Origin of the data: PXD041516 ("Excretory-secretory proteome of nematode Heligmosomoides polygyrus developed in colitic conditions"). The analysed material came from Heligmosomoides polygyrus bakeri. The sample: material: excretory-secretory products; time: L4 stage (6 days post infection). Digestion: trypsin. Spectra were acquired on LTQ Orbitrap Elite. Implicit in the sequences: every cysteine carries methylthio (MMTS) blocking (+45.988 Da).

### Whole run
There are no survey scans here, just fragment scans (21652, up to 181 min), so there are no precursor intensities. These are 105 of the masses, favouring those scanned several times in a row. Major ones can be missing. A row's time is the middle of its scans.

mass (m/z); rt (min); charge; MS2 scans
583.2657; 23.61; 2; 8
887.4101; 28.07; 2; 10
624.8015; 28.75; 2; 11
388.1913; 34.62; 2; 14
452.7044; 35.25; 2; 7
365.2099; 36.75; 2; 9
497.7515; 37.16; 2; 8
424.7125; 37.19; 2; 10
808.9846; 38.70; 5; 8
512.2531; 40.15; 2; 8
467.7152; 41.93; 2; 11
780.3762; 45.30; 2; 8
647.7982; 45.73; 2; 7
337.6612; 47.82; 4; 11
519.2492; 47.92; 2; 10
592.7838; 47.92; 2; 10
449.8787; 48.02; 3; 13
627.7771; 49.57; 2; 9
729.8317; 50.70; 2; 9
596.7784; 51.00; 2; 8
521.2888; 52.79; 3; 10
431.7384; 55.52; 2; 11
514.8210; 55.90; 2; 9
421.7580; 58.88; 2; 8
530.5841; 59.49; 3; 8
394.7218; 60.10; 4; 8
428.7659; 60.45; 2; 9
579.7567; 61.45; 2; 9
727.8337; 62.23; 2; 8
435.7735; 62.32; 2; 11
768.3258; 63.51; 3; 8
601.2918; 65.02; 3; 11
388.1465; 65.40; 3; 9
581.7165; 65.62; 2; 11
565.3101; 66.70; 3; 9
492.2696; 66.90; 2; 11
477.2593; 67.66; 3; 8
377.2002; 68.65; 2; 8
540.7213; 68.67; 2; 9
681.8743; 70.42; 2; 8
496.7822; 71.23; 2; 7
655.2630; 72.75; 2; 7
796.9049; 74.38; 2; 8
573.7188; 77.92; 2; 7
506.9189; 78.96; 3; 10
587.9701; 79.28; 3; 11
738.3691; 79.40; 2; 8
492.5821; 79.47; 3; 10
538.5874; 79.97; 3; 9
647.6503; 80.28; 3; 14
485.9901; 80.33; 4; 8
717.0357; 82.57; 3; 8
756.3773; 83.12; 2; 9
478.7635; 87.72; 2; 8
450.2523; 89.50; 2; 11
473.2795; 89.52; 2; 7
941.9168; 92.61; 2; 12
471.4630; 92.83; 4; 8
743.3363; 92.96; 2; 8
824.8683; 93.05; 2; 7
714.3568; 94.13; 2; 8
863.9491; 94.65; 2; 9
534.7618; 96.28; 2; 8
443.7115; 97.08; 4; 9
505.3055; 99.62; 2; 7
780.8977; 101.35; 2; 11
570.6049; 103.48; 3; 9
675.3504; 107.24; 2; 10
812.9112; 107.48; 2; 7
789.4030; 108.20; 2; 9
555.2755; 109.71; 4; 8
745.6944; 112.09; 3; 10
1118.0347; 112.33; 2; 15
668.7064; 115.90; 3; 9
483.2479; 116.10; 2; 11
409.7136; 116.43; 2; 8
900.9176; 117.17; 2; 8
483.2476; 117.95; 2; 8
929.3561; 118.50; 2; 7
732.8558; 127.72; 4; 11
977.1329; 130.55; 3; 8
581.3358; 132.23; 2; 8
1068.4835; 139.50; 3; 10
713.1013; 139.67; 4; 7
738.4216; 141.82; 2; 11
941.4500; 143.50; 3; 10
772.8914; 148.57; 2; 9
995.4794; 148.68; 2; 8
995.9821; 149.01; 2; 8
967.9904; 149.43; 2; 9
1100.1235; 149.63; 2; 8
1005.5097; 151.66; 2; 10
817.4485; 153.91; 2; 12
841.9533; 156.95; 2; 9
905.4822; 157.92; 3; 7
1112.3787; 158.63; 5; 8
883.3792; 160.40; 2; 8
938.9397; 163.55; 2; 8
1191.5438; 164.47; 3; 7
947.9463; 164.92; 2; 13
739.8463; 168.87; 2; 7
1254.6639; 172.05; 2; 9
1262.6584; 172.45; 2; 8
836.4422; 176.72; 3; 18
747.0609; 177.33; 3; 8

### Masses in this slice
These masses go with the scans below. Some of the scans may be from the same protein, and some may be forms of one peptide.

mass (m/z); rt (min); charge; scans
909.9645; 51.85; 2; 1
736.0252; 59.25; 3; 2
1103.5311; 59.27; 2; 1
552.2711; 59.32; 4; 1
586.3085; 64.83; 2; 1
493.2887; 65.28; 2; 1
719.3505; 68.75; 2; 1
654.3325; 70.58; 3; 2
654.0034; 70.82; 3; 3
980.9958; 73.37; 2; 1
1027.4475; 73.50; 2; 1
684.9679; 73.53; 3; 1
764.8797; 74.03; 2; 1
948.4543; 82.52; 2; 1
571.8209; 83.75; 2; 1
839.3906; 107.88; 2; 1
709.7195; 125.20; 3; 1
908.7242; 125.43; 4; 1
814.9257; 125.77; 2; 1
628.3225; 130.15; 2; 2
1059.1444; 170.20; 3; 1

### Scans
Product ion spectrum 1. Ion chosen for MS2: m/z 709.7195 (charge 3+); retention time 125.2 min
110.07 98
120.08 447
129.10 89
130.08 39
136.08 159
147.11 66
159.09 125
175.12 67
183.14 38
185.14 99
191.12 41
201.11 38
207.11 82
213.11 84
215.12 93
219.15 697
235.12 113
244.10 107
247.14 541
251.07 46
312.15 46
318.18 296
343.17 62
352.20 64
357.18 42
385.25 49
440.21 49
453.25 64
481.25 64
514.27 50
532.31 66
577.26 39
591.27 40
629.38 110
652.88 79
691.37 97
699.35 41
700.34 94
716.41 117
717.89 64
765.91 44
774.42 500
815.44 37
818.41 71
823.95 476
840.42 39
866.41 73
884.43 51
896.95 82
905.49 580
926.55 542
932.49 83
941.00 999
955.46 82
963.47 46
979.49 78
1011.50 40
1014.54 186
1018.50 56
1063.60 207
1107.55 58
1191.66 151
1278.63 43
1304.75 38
Matched peaks:
y1+ +R 175.12
y5+ 629.38
y6+ +S 716.41
y8+ +PL 926.55
y9+ +H 1063.60
y9++ 532.31
y10+ +Q 1191.66
y11+ +I 1304.75
y11++ 652.88
y13++ +NE 774.42
y14++ +V 823.95
y15++ +Y 905.49
y16++ +A 941.00
y17++ +F 1014.54
b2+ +VF 247.14
b3+ +A 318.18
b4+ +Y 481.25
y13-NH3++ 765.91
y14-NH3++ 815.44
y16-NH3++ 932.49
a2+ 219.15
a4+ 453.25
internal HP 235.12
immonium H 110.07
immonium F 120.08
immonium Y 136.08
Candidate peptides:
1) VFAYVNEIQHPLSPFPIR (prob. 99%)

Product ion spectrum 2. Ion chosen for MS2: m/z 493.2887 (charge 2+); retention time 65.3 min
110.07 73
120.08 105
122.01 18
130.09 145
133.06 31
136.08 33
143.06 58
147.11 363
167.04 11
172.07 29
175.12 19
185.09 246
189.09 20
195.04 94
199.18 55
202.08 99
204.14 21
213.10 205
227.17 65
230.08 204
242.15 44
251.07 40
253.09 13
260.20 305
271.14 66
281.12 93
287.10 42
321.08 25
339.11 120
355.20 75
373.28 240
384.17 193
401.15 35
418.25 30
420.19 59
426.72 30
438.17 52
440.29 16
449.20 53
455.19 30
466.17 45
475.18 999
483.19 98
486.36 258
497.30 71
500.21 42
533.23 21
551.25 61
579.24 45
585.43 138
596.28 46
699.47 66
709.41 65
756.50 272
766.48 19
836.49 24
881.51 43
Matched peaks:
y1+ +K 147.11
y2+ +I 260.20
y3+ +I 373.28
y4+ +I 486.36
y5+ +V 585.43
y6+ +N 699.47
y7+ +G 756.50
b2+ +DN 230.08
b3+ +G 287.10
b5+ +NV 500.21
y1-NH3+ 130.09
b5-NH3+ 483.19
a2+ 202.08
internal GNV 271.14
Candidate peptides:
1) DNGNVIIIK (prob. 99%)

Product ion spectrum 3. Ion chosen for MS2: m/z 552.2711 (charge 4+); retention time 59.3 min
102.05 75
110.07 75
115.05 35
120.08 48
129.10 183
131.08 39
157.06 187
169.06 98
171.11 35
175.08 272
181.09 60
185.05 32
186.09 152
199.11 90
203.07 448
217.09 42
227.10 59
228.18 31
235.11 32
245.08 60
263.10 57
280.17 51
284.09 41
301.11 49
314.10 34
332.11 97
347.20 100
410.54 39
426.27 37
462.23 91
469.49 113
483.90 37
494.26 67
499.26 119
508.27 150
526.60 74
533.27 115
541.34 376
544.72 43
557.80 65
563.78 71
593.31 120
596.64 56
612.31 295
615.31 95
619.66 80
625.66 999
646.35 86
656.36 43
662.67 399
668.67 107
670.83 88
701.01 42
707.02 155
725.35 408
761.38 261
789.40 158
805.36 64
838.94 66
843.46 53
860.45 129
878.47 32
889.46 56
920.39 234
Matched peaks:
y3+ +TAR 347.20
y4+ +D 462.23
y5+ +A 533.27
y6+ +I 646.35
y7+ +D 761.38
y8+ +V 860.45
y9++ +H 499.26
y10++ +E 563.78
y11++ +P 612.31
y13++ +PE 725.35
y13+++ 483.90
y14++ +K 789.40
y14+++ 526.60
y15++ +V 838.94
y16++ +T 889.46
y16+++ 593.31
y17+++ +P 625.66
y18+++ +E 668.67
y19+++ +D 707.02
b2+ +SD 203.07
b3+ +E 332.11
b2-H2O+ 185.05
b3-H2O+ 314.10
internal EP 227.10
internal DE 245.08
internal PTVK 426.27
immonium E 102.05
immonium H 110.07
Candidate peptides:
1) SDEPTVKPEPEHVDIADTAR (prob. 99%)

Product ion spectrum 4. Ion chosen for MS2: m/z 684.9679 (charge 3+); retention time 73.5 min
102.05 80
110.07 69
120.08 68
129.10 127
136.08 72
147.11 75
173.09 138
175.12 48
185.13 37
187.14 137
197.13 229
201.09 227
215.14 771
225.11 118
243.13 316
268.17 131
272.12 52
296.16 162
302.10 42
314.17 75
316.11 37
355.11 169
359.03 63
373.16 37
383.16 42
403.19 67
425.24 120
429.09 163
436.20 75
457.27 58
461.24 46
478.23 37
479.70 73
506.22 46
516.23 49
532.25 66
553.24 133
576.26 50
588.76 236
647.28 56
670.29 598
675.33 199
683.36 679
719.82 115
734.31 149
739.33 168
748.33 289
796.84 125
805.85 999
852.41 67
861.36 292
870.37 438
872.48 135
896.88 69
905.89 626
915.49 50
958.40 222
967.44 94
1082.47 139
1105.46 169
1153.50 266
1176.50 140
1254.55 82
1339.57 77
Matched peaks:
y1+ +R 175.12
y5+ 532.25
y6+ +D 647.28
y7+ +S 734.31
y9+ +SH 958.40
y9++ 479.70
y10+ +F 1105.46
y10++ 553.24
y11+ +A 1176.50
y11++ 588.76
y12+ +Y 1339.57
y12++ 670.29
y13++ +V 719.82
y14++ +G 748.33
y15++ +N(deam) 805.85
y16++ +E 870.37
y17++ +A 905.89
b2+ +EL 243.13
b3+ +A 314.17
y14-H2O++ 739.33
y15-H2O++ 796.84
y16-H2O++ 861.36
y17-H2O++ 896.88
a1+ 102.05
a2+ 215.14
internal N(deam)GV 272.12
internal EN(deam)G 302.10
internal AEN(deam) 316.11
immonium H 110.07
immonium F 120.08
immonium Y 136.08
Candidate peptides:
1) ELAEN(deam)GVYAFSHSDEGGNR (prob. 99%)

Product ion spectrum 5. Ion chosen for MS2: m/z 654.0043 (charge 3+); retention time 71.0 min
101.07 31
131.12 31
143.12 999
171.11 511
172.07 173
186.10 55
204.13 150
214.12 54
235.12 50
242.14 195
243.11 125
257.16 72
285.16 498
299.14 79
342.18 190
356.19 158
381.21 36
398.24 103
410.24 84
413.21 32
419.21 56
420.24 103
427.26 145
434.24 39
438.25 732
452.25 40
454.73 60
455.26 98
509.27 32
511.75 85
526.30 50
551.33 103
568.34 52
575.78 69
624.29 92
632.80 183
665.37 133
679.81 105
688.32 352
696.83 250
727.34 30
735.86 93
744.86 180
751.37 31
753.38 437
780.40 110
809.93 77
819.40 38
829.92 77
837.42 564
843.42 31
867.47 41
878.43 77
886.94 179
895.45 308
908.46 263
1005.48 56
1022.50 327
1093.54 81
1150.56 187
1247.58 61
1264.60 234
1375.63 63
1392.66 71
Matched peaks:
y2+ +GK 204.13
y4+ +PH 438.25
y5+ +L 551.33
y6+ +N 665.37
y7+ +D 780.40
y8+ +G 837.42
y8++ 419.21
y9+ +A 908.46
y9++ 454.73
y10+ +N 1022.50
y10++ 511.75
y11+ +A 1093.54
y12+ +G 1150.56
y12++ 575.78
y13+ +N 1264.60
y13++ 632.80
y14+ +Q 1392.66
y14++ 696.83
y15++ +L 753.38
y16++ +L 809.93
y18++ +NG 895.45
b2+ +AV 171.11
b3+ +N 285.16
b4+ +G 342.18
b5+ +L 455.26
b6+ +L 568.34
b9+ +QNG 867.47
y4-H2O+ 420.24
y10-NH3+ 1005.48
y13-NH3+ 1247.58
y13-NH3++ 624.29
y14-NH3+ 1375.63
y14-NH3++ 688.32
y15-NH3++ 744.86
y17-NH3++ 829.92
y18-NH3++ 886.94
a2+ 143.12
a3+ 257.16
a5+ 427.26
internal PH 235.12
internal QN 243.11
internal LQN 356.19
internal NGLL 398.24
internal LQNG 413.21
immonium Q 101.07
Candidate peptides:
1) AVNGLLQNGANAGDNLPHGK (prob. 99%)

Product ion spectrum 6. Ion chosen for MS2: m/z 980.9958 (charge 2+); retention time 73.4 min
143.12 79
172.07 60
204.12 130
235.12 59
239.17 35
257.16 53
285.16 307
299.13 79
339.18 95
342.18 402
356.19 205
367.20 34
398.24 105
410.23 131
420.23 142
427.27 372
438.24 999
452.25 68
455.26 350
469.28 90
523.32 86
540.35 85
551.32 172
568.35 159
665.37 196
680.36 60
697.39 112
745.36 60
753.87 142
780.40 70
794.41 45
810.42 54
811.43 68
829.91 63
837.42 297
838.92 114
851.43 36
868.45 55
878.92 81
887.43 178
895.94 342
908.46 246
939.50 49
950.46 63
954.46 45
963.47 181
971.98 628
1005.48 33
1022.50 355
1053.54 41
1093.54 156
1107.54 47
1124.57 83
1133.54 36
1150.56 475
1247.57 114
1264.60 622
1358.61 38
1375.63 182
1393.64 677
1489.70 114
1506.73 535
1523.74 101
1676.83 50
Relative to scan 5, the neutral mass is about 0.99 Da heavier. Recurring here: scan 5's y6+, y7+, y8+, y9+, y10+, y11+, y12+ and y13+. Moved by the same mass, divided by the ion's charge: that scan's b9+ to 868.45, y14+ to 1393.64, y15++ to 753.87, y18++ to 895.94.
Matched peaks:
y4+ 438.24
y5+ +L 551.32
y6+ +N 665.37
y7+ +D 780.40
y8+ +G 837.42
y9+ +A 908.46
y10+ +N 1022.50
y11+ +A 1093.54
y12+ +G 1150.56
y13+ +N 1264.60
y14+ +Q(deam) 1393.64
y15+ +L 1506.73
y15++ 753.87
y17+ +GL 1676.83
y17++ 838.92
y18++ +N 895.94
b3+ +AVN 285.16
b4+ +G 342.18
b5+ +L 455.26
b6+ +L 568.35
b7+ +Q(deam) 697.39
b8+ +N 811.43
b9+ +G 868.45
b11+ +AN 1053.54
b12+ +A 1124.57
b16+ 1523.74
y4-H2O+ 420.23
y10-NH3+ 1005.48
y12-NH3+ 1133.54
y13-NH3+ 1247.57
y14-H2O+ 1375.63
y15-NH3+ 1489.70
y15-NH3++ 745.36
y17-H2O++ 829.91
y18-NH3++ 887.43
b7-NH3+ 680.36
b8-NH3+ 794.41
b9-NH3+ 851.43
b12-NH3+ 1107.54
a2+ 143.12
a3+ 257.16
a5+ 427.27
a6+ 540.35
prec-H2O++ 971.98
internal PH 235.12
internal NGLL 398.24
Candidate peptides:
1) AVNGLLQ(deam)NGANAGDNLPHGK (prob. 99%)

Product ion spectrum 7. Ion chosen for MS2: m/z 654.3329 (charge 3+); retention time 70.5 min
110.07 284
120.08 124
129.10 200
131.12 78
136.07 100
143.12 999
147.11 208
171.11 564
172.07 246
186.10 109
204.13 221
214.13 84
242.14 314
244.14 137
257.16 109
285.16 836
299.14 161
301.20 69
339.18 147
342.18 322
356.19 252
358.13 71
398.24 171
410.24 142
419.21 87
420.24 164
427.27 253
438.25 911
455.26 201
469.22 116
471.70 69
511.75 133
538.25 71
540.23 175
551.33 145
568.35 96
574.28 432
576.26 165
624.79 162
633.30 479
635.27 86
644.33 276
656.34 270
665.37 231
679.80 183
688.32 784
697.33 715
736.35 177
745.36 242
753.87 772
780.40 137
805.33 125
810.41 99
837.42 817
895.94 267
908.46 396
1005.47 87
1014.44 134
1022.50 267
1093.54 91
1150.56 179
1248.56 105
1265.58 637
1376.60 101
The same neutral mass as scan 6, at another charge, but 3 min earlier. A modification may sit on another residue here, which would move the fragments between the two sites. The peaks in common include scan 6's y7+, y8+, y9+, y10+, y11+, y12+, y15++ and y18++.
Matched peaks:
y2+ +GK 204.13
y4+ +PH 438.25
y5+ +L 551.33
y6+ +N 665.37
y7+ +D 780.40
y8+ +G 837.42
y8++ 419.21
y9+ +A 908.46
y10+ +N 1022.50
y10++ 511.75
y11+ +A 1093.54
y12+ +G 1150.56
y13+ +N(deam) 1265.58
y13++ 633.30
y14++ +Q 697.33
y15++ +L 753.87
y16++ +L 810.41
y18++ +NG 895.94
b2+ +AV 171.11
b3+ +N 285.16
b4+ +G 342.18
b5+ +L 455.26
b6+ +L 568.35
y4-H2O+ 420.24
y10-NH3+ 1005.47
y13-NH3+ 1248.56
y13-NH3++ 624.79
y14-H2O++ 688.32
y15-NH3++ 745.36
a2+ 143.12
a3+ 257.16
a5+ 427.27
internal NGLL 398.24
immonium H 110.07
Candidate peptides:
1) AVNGLLQN(deam)GANAGDNLPHGK (prob. 98%)

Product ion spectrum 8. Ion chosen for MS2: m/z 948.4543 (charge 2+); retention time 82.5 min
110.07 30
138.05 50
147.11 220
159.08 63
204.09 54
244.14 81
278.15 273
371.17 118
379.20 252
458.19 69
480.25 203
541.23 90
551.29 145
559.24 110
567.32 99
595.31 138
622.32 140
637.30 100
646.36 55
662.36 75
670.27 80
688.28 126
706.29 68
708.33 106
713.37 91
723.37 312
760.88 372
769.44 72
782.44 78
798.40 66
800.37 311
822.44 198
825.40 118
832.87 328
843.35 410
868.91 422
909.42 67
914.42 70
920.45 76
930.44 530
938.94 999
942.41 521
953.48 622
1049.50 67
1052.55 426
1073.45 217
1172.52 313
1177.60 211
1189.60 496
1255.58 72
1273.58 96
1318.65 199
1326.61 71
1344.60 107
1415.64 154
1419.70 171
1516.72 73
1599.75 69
Matched peaks: no ion series assigned
Candidate peptides: unknown

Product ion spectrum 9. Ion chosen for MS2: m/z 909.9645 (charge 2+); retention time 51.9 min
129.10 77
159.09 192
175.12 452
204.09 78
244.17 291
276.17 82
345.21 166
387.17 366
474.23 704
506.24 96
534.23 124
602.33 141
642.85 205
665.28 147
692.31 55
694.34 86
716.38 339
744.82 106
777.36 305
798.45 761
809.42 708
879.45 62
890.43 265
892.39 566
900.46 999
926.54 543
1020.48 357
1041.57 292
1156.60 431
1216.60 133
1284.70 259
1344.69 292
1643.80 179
Matched peaks:
y1+ +R 175.12
y4+ +PSD 474.23
y5+ +K 602.33
y7+ +PV 798.45
y8+ +K 926.54
y9+ +D 1041.57
y10+ +D 1156.60
y11+ +K 1284.70
y11++ 642.85
y12++ +F 716.38
y13++ +W 809.42
b3+ +AEW 387.17
b4+ +F 534.23
b6+ +KD 777.36
b7+ +D 892.39
b8+ +K 1020.48
b10+ +PV 1216.60
b11+ +K 1344.69
b14+ +PSD 1643.80
a4+ 506.24
prec-H2O++ 900.46
immonium W 159.09
Candidate peptides:
1) AEWFKDDKPVKPSDR at M+1 (prob. 99%)

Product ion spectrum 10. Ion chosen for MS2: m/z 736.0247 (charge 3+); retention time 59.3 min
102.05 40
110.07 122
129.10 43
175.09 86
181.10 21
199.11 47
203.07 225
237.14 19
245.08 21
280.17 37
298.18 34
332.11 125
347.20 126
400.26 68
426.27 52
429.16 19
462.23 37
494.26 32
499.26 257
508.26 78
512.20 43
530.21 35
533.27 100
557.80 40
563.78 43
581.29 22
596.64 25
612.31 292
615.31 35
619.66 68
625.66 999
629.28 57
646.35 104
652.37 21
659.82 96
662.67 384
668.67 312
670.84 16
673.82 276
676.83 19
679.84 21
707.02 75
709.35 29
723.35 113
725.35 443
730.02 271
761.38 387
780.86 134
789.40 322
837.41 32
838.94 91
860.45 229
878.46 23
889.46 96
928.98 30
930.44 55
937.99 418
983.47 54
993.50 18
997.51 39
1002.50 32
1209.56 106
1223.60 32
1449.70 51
Same neutral mass as scan 3, in a different charge state and at about the same time. The peaks in common include scan 3's y11++, y13++, y14++, y15++, y16++, y17+++, y18+++ and y19+++.
Matched peaks:
y3+ +TAR 347.20
y4+ +D 462.23
y5+ +A 533.27
y6+ +I 646.35
y7+ +D 761.38
y8+ +V 860.45
y9+ +H 997.51
y9++ 499.26
y10++ +E 563.78
y11+ +P 1223.60
y11++ 612.31
y12++ +E 676.83
y13+ +P 1449.70
y13++ 725.35
y14++ +K 789.40
y15++ +V 838.94
y16++ +T 889.46
y17++ +P 937.99
y17+++ 625.66
y18++ +E 1002.50
y18+++ 668.67
y19+++ +D 707.02
b2+ +SD 203.07
b3+ +E 332.11
b4+ +P 429.16
b5+ +T 530.21
b6+ +V 629.28
b9+ +KPE 983.47
b11+ +PE 1209.56
b12++ +H 673.82
b13++ +V 723.35
b14++ +D 780.86
b15++ +I 837.41
b17++ +AD 930.44
y17-H2O++ 928.98
y18-H2O++ 993.50
b5-H2O+ 512.20
prec-H2O+++ 730.02
internal PT-H2O 181.10
internal PT 199.11
internal HV 237.14
internal PTV-H2O 280.17
internal PTV 298.18
internal PTVK 426.27
internal PTVKPE 652.37
immonium E 102.05
immonium H 110.07
Candidate peptides:
1) SDEPTVKPEPEHVDIADTAR (prob. 99%)

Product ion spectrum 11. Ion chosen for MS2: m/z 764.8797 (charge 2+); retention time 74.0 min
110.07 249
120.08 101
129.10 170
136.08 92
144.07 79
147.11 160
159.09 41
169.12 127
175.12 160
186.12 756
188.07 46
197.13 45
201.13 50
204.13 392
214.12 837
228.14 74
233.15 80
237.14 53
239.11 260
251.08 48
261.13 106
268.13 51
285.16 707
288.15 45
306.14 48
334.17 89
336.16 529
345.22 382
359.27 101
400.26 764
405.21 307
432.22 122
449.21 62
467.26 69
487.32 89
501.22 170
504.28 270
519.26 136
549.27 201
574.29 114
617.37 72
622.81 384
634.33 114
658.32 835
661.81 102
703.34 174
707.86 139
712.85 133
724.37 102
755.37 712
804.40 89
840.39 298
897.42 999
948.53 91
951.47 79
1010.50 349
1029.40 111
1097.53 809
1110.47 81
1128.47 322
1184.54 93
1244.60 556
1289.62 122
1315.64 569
Matched peaks:
y1+ +R 175.12
y3+ +GI 345.22
y5+ +ND 574.29
y6+ +E 703.34
y7+ +H 840.39
y8+ +G 897.42
y8++ 449.21
y9+ +I 1010.50
y10+ +S 1097.53
y10++ 549.27
y11+ +F 1244.60
y11++ 622.81
y12+ +A 1315.64
y12++ 658.32
y13++ +V 707.86
b2+ +NV 214.12
b3+ +A 285.16
b4+ +F 432.22
b5+ +S 519.26
b11+ 1184.54
b3-NH3+ 268.13
internal AFS 306.14
internal VAFS 405.21
immonium H 110.07
immonium F 120.08
Candidate peptides:
1) NVAFSIGHENDGIR (prob. 99%)

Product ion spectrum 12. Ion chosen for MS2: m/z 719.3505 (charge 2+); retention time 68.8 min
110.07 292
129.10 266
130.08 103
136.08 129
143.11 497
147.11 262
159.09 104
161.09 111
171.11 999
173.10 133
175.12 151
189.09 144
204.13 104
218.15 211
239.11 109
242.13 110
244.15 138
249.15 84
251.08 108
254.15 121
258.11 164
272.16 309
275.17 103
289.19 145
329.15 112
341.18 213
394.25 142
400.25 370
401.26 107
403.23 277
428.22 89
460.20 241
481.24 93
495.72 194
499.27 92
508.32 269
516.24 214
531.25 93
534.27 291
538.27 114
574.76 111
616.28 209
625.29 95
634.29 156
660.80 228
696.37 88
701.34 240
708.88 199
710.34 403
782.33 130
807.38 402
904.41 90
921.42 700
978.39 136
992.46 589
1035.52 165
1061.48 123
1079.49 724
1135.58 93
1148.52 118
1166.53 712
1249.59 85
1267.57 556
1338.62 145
Matched peaks:
y1+ +K 147.11
y2+ +A 218.15
y3+ +A 289.19
y4+ +N 403.23
y5+ +M 534.27
y7+ +SW 807.38
y8+ +N 921.42
y9+ +A 992.46
y10+ +S 1079.49
y11+ +S 1166.53
y12+ +T 1267.57
y12++ 634.29
y13+ +A 1338.62
b3+ +VAT 272.16
b9+ 904.41
y1-H2O+ 129.10
y10-H2O+ 1061.48
y10-H2O++ 531.25
y11-H2O+ 1148.52
y11-H2O++ 574.76
y12-H2O++ 625.29
y13-H2O++ 660.80
b3-H2O+ 254.15
b4-H2O+ 341.18
prec-H2O++ 710.34
internal TS-CO 161.09
internal TS 189.09
Candidate peptides:
1) VATSSANSWMNAAK (prob. 90%)

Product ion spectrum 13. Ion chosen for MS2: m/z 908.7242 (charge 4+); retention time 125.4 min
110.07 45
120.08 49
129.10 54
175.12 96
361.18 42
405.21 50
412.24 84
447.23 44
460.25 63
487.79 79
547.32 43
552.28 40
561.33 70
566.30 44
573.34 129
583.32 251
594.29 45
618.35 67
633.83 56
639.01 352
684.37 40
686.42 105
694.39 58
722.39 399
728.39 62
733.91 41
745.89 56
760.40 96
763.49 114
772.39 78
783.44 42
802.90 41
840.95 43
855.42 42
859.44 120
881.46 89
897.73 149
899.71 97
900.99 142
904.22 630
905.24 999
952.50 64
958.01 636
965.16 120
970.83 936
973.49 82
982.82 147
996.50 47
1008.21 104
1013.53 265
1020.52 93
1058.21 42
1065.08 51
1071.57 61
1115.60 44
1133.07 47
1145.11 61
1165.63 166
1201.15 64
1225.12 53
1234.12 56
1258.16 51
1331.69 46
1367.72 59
Matched peaks:
y1+ +R 175.12
y3+ +AD 361.18
y4+ +V 460.25
y5+ +L 573.34
y6+ +L 686.42
y7++ +H 412.24
y11+ 1165.63
y11++ 583.32
y13+ +TT 1367.72
y13++ 684.37
y14++ +V 733.91
y15++ +V 783.44
y16++ +D 840.95
y18++ +PH 958.01
y18+++ 639.01
y20++ +NL 1071.57
y21++ +F 1145.11
y25+++ 881.46
y28+++ +PGN 970.83
b3+ +KFE 405.21
b4+ +F 552.28
b6+ +GL 722.39
b15++ 802.90
b16++ +L 859.44
b21++ 1133.07
b23++ +TT 1234.12
b28+++ 982.82
b29+++ +L 1020.52
b30+++ +L 1058.21
b23-H2O++ 1225.12
a6+ 694.39
prec-H2O++++ 904.22
internal EFGL 447.23
immonium H 110.07
immonium F 120.08
Candidate peptides:
1) KFEFGLPGNGPAQFNLPHDVVTTPTSGHLLVADR (prob. 99%)

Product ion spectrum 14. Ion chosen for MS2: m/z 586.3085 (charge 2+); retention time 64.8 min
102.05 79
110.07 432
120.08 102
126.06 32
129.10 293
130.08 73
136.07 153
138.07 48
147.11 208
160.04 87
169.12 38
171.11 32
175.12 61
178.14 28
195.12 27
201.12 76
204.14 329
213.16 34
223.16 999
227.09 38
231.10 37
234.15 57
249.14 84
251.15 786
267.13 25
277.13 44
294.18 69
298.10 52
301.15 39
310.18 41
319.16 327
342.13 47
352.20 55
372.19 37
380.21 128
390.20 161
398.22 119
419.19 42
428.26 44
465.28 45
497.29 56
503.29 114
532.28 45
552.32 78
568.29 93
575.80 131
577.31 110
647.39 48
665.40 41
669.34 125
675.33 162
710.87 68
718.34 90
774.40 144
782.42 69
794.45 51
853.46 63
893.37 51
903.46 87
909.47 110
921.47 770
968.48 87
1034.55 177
Matched peaks:
y1+ +K 147.11
y2+ +G 204.14
y3+ +N(deam) 319.16
y4+ +A 390.20
y5+ +I 503.29
y7+ +GD 675.33
y8+ +V 774.40
y9+ +F 921.47
y10+ +I 1034.55
b3+ +HIF 398.22
b4+ +V 497.29
b6+ +GD 669.34
b7+ +I 782.42
b8+ +A 853.46
b9+ +N(deam) 968.48
y1-H2O+ 129.10
y1-NH3+ 130.08
y4-H2O+ 372.19
y6-NH3++ 301.15
y9-H2O+ 903.46
b3-H2O+ 380.21
a2+ 223.16
prec-H2O++ 577.31
internal FVGD 419.19
immonium H 110.07
immonium F 120.08
Candidate peptides:
1) HIFVGDIAN(deam)GK (prob. 99%)

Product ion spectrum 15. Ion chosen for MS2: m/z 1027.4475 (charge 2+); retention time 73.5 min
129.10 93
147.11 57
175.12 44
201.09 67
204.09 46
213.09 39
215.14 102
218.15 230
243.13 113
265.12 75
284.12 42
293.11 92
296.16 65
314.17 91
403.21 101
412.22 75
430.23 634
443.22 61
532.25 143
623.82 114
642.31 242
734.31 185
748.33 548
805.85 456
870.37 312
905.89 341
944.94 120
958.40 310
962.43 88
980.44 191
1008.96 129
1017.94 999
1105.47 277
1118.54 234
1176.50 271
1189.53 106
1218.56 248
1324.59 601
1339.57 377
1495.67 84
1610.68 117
Matched peaks:
y1+ +R 175.12
y4+ +GGN 403.21
y5+ +E 532.25
y7+ +SD 734.31
y9+ +SH 958.40
y10+ +F 1105.47
y11+ +A 1176.50
y12+ +Y 1339.57
y14+ +GV 1495.67
y14++ 748.33
y15+ +N(deam) 1610.68
y15++ 805.85
y16++ +E 870.37
y17++ +A 905.89
y18++ +L 962.43
b2+ +EL 243.13
b3+ +A 314.17
b4+ +E 443.22
b3-H2O+ 296.16
a2+ 215.14
prec-H2O++ 1017.94
internal AE 201.09
Candidate peptides:
1) ELAEN(deam)GVYAFSHSDEGGNR at M+1 (prob. 90%)

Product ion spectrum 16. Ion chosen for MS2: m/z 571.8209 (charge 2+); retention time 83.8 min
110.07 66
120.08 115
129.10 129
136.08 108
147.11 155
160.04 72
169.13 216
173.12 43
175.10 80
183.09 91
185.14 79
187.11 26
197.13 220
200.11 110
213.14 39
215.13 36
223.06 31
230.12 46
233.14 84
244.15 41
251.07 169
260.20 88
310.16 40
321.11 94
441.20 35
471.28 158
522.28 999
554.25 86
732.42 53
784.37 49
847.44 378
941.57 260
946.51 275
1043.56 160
Matched peaks:
y2+ +IK 260.20
y6+ 732.42
y7+ +D 847.44
y8+ +V 946.51
y9+ +P 1043.56
y9++ 522.28
b2+ +VP 197.13
a2+ 169.13
Candidate peptides:
1) VPVDELTEIK (prob. 99%)

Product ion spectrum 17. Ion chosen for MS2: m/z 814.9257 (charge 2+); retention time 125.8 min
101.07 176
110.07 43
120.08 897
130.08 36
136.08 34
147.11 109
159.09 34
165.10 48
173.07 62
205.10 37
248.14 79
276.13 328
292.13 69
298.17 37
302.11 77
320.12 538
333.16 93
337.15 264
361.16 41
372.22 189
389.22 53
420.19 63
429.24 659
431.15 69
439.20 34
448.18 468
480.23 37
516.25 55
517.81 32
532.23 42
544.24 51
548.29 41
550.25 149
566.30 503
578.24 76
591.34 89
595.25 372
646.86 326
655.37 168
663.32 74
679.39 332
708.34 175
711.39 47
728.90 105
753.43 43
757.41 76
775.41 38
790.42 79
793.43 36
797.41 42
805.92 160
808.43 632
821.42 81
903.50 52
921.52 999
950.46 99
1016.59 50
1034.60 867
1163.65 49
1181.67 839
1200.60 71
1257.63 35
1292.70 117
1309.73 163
Matched peaks:
y3+ +PQK 372.22
y4+ +G 429.24
y5+ +H 566.30
y6+ +I 679.39
y7+ +E 808.43
y8+ +L 921.52
y9+ +L 1034.60
y9++ 517.81
y10+ +F 1181.67
y10++ 591.34
y11+ +Q 1309.73
y11++ 655.37
y12++ +F 728.90
y13++ +G 757.41
b3+ +DGF 320.12
b4+ +Q 448.18
b5+ +F 595.25
b6+ +L 708.34
b7+ +L 821.42
b8+ +E 950.46
b10+ +IH 1200.60
b11+ +G 1257.63
y7-H2O+ 790.42
y8-H2O+ 903.50
y9-H2O+ 1016.59
y10-H2O+ 1163.65
y11-NH3+ 1292.70
y11-NH3++ 646.86
b3-H2O+ 302.11
a3+ 292.13
a4+ 420.19
a7+ 793.43
prec-H2O++ 805.92
internal GF 205.10
internal FQ-CO 248.14
internal FQ 276.13
internal GFQ 333.16
internal QFL 389.22
internal GFQF 480.23
immonium Q 101.07
immonium H 110.07
immonium F 120.08
Candidate peptides:
1) DGFQFLLEIHGPQK (prob. 99%)

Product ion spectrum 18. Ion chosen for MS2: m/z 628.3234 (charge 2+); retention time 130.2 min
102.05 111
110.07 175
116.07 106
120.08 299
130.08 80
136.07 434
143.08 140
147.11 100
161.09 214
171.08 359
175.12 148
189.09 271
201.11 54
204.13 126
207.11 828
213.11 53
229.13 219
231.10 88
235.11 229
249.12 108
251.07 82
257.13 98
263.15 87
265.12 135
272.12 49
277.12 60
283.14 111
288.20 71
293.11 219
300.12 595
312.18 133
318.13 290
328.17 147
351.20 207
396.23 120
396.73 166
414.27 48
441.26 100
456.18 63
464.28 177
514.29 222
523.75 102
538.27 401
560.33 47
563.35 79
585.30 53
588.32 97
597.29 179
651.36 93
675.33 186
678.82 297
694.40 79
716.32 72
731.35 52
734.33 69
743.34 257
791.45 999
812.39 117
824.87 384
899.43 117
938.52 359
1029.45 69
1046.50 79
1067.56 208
Matched peaks:
y1+ +K 147.11
y2+ +G 204.13
y3+ +F 351.20
y4+ +L 464.28
y5+ +V 563.35
y6+ +M 694.40
y7+ +P 791.45
y7++ 396.23
y8+ +F 938.52
y9+ +E 1067.56
b2+ +ST 189.09
b3+ +E 318.13
y1-NH3+ 130.08
b2-H2O+ 171.08
b3-H2O+ 300.12
a2+ 161.09
internal PMV 328.17
internal PMVL 441.26
internal PMVLF 588.32
immonium E 102.05
immonium F 120.08
Candidate peptides:
1) STEFPMVLFGK (prob. 99%)

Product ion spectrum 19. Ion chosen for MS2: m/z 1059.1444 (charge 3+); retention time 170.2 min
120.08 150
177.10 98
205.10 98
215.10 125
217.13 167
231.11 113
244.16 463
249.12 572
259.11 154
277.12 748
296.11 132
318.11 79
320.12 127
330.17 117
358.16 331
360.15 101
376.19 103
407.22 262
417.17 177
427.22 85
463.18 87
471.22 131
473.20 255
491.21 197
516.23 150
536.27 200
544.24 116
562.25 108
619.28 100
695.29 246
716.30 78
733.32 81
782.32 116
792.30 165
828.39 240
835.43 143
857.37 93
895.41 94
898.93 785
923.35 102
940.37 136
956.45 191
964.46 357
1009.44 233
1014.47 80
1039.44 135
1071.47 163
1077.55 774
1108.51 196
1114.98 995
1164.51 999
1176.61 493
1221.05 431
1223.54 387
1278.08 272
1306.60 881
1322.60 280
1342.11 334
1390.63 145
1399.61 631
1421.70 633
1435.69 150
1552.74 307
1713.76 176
Matched peaks:
y2+ +CK 296.11
y6+ 782.32
y7+ +L 895.41
y8+ +N 1009.44
y9+ +V 1108.51
y10+ +D 1223.54
y11+ +V 1322.60
y12+ +L 1435.69
y14+ +CE 1713.76
y14++ 857.37
y16++ +VV 956.45
y18++ +DD 1071.47
y19++ +S 1114.98
y20++ +V 1164.51
y21++ +L 1221.05
y22++ +N 1278.08
y23++ +G 1306.60
y24++ +A 1342.11
y25++ +D 1399.61
b2+ +EF 277.12
b3+ +V 376.19
b4+ +D 491.21
b5+ +A 562.25
b6+ +G 619.28
b7+ +N 733.32
y25-H2O++ 1390.63
b2-H2O+ 259.11
b4-H2O+ 473.20
b5-H2O+ 544.24
b7-NH3+ 716.30
b8-H2O+ 828.39
a2+ 249.12
internal VD 215.10
immonium F 120.08
Candidate peptides:
1) EFVDAGNLVSDDVVCELVDVNLNKDECK at M+2 (prob. 99%)

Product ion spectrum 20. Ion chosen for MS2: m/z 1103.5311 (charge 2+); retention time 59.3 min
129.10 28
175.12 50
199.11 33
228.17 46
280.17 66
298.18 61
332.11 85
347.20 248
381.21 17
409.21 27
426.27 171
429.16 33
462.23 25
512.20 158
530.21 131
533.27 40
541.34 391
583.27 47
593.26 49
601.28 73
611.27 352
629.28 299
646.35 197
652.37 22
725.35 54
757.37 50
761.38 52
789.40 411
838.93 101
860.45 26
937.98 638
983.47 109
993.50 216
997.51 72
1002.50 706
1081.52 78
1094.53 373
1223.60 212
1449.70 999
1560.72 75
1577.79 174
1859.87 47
The same neutral mass as scan 10, in a different charge state and at about the same time. Recurring here: scan 10's y9+, y11+, y13+, y13++, y14++, y15++, y17++ and y18++.
Matched peaks:
y3+ +TAR 347.20
y4+ +D 462.23
y5+ +A 533.27
y6+ +I 646.35
y7+ +D 761.38
y8+ +V 860.45
y9+ +H 997.51
y11+ +PE 1223.60
y13+ +PE 1449.70
y13++ 725.35
y14+ +K 1577.79
y14++ 789.40
y15++ +V 838.93
y17++ +PT 937.98
y18++ +E 1002.50
b3+ +SDE 332.11
b4+ +P 429.16
b5+ +T 530.21
b6+ +V 629.28
b7+ +K 757.37
b9+ +PE 983.47
b14+ 1560.72
b17+ +IAD 1859.87
y18-H2O++ 993.50
b5-H2O+ 512.20
b6-H2O+ 611.27
a6+ 601.28
prec-H2O++ 1094.53
internal PT 199.11
internal VK 228.17
internal PTV-H2O 280.17
internal PTV 298.18
internal PTVK 426.27
internal PTVKPE 652.37
Candidate peptides:
1) SDEPTVKPEPEHVDIADTAR (prob. 99%)

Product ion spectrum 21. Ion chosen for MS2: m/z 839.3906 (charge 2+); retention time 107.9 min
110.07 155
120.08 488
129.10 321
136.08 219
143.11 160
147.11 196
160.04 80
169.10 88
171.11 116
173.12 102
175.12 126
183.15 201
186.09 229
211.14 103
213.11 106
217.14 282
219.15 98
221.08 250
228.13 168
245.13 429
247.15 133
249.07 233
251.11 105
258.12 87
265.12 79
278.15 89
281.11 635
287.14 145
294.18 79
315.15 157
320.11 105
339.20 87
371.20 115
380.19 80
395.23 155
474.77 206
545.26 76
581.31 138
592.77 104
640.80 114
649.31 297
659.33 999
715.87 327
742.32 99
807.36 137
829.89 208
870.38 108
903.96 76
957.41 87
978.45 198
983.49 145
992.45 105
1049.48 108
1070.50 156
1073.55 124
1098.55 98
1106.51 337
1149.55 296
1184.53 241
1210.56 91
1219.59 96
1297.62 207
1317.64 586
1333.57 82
Matched peaks:
y2+ +FD 281.11
y3+ +V 380.19
b2+ +NA 186.09
b7+ 742.32
b8+ +Q 870.38
b9+ +S 957.41
b10+ +L 1070.50
b11+ +N 1184.53
b12+ +L 1297.62
a3+ 287.14
prec-H2O++ 829.89
immonium F 120.08
Candidate peptides:
1) NAEGQNQQSLNLVFD at M+1 (prob. 85%)

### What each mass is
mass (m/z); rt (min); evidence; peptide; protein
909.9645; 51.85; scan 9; AEWFKDDKPVKPSDR at M+1; Ig-like domain-containing protein (A0A3P8AV95)
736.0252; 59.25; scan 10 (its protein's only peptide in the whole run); SDEPTVKPEPEHVDIADTAR; RIIa domain-containing protein (A0A183F6S0) (rests on one peptide)
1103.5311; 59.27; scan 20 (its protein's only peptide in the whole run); SDEPTVKPEPEHVDIADTAR; RIIa domain-containing protein (A0A183F6S0) (rests on one peptide)
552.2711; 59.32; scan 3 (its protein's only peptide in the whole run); SDEPTVKPEPEHVDIADTAR; RIIa domain-containing protein (A0A183F6S0) (rests on one peptide)
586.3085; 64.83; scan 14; HIFVGDIAN(deam)GK; Peptidylglycine monooxygenase (A0A3P7YI24)
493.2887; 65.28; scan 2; DNGNVIIIK; Ig-like domain-containing protein (A0A3P8AV95)
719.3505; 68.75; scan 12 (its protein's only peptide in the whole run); VATSSANSWMNAAK; SCP domain-containing protein (A0A183F334) (rests on one peptide)
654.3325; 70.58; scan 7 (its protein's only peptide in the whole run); AVNGLLQN(deam)GANAGDNLPHGK; SCP domain-containing protein (A0A183FU71) (rests on one peptide)
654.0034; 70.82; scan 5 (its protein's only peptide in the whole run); AVNGLLQNGANAGDNLPHGK; SCP domain-containing protein (A0A183FU71) (rests on one peptide)
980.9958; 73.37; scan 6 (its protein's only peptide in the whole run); AVNGLLQ(deam)NGANAGDNLPHGK; SCP domain-containing protein (A0A183FU71) (rests on one peptide)
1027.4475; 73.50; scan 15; ELAEN(deam)GVYAFSHSDEGGNR at M+1; Ig-like domain-containing protein (A0A3P8AV95)
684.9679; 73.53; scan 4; ELAEN(deam)GVYAFSHSDEGGNR; Ig-like domain-containing protein (A0A3P8AV95)
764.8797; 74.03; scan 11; NVAFSIGHENDGIR; Peptidylglycine monooxygenase (A0A3P7YI24)
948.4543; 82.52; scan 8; unassigned; -
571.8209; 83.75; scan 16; VPVDELTEIK; Filamin/ABP280 repeat protein (A0A3P8AJQ7)
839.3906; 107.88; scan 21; NAEGQNQQSLNLVFD at M+1; Ig-like domain-containing protein (A0A3P8AV95)
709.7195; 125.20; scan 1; VFAYVNEIQHPLSPFPIR; Filamin/ABP280 repeat protein (A0A3P8AJQ7)
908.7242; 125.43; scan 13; KFEFGLPGNGPAQFNLPHDVVTTPTSGHLLVADR; Peptidylglycine monooxygenase (A0A3P7YI24)
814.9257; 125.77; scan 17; DGFQFLLEIHGPQK; Ig-like domain-containing protein (A0A3P8AV95)
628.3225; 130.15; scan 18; STEFPMVLFGK; BPTI/Kunitz inhibitor domain-containing protein (A0A183FRB2)
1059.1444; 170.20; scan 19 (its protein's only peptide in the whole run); EFVDAGNLVSDDVVCELVDVNLNKDECK at M+2; Lethal protein 754 (A0A3P8GT30) (rests on one peptide)

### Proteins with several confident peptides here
- Scans 1 and 16: 2 peptides of Filamin/ABP280 repeat protein (HPBE_LOCUS4194, A0A3P8AJQ7). These scans cover residues 168-185 and 530-539 of its 1743 residues.
- Scans 2, 4, 9, 15, 17 and 21: 5 peptides of Ig-like domain-containing protein (HPBE_LOCUS5172, A0A3P8AV95). These scans cover residues 42-60, 113-121, 132-146, 159-172 and 184-198 of its 198 residues.
- Scans 11, 13 and 14: 3 peptides of Peptidylglycine monooxygenase (HPBE_LOCUS11161, A0A3P7YI24). These scans cover residues 109-122, 498-531 and 615-625 of its 635 residues.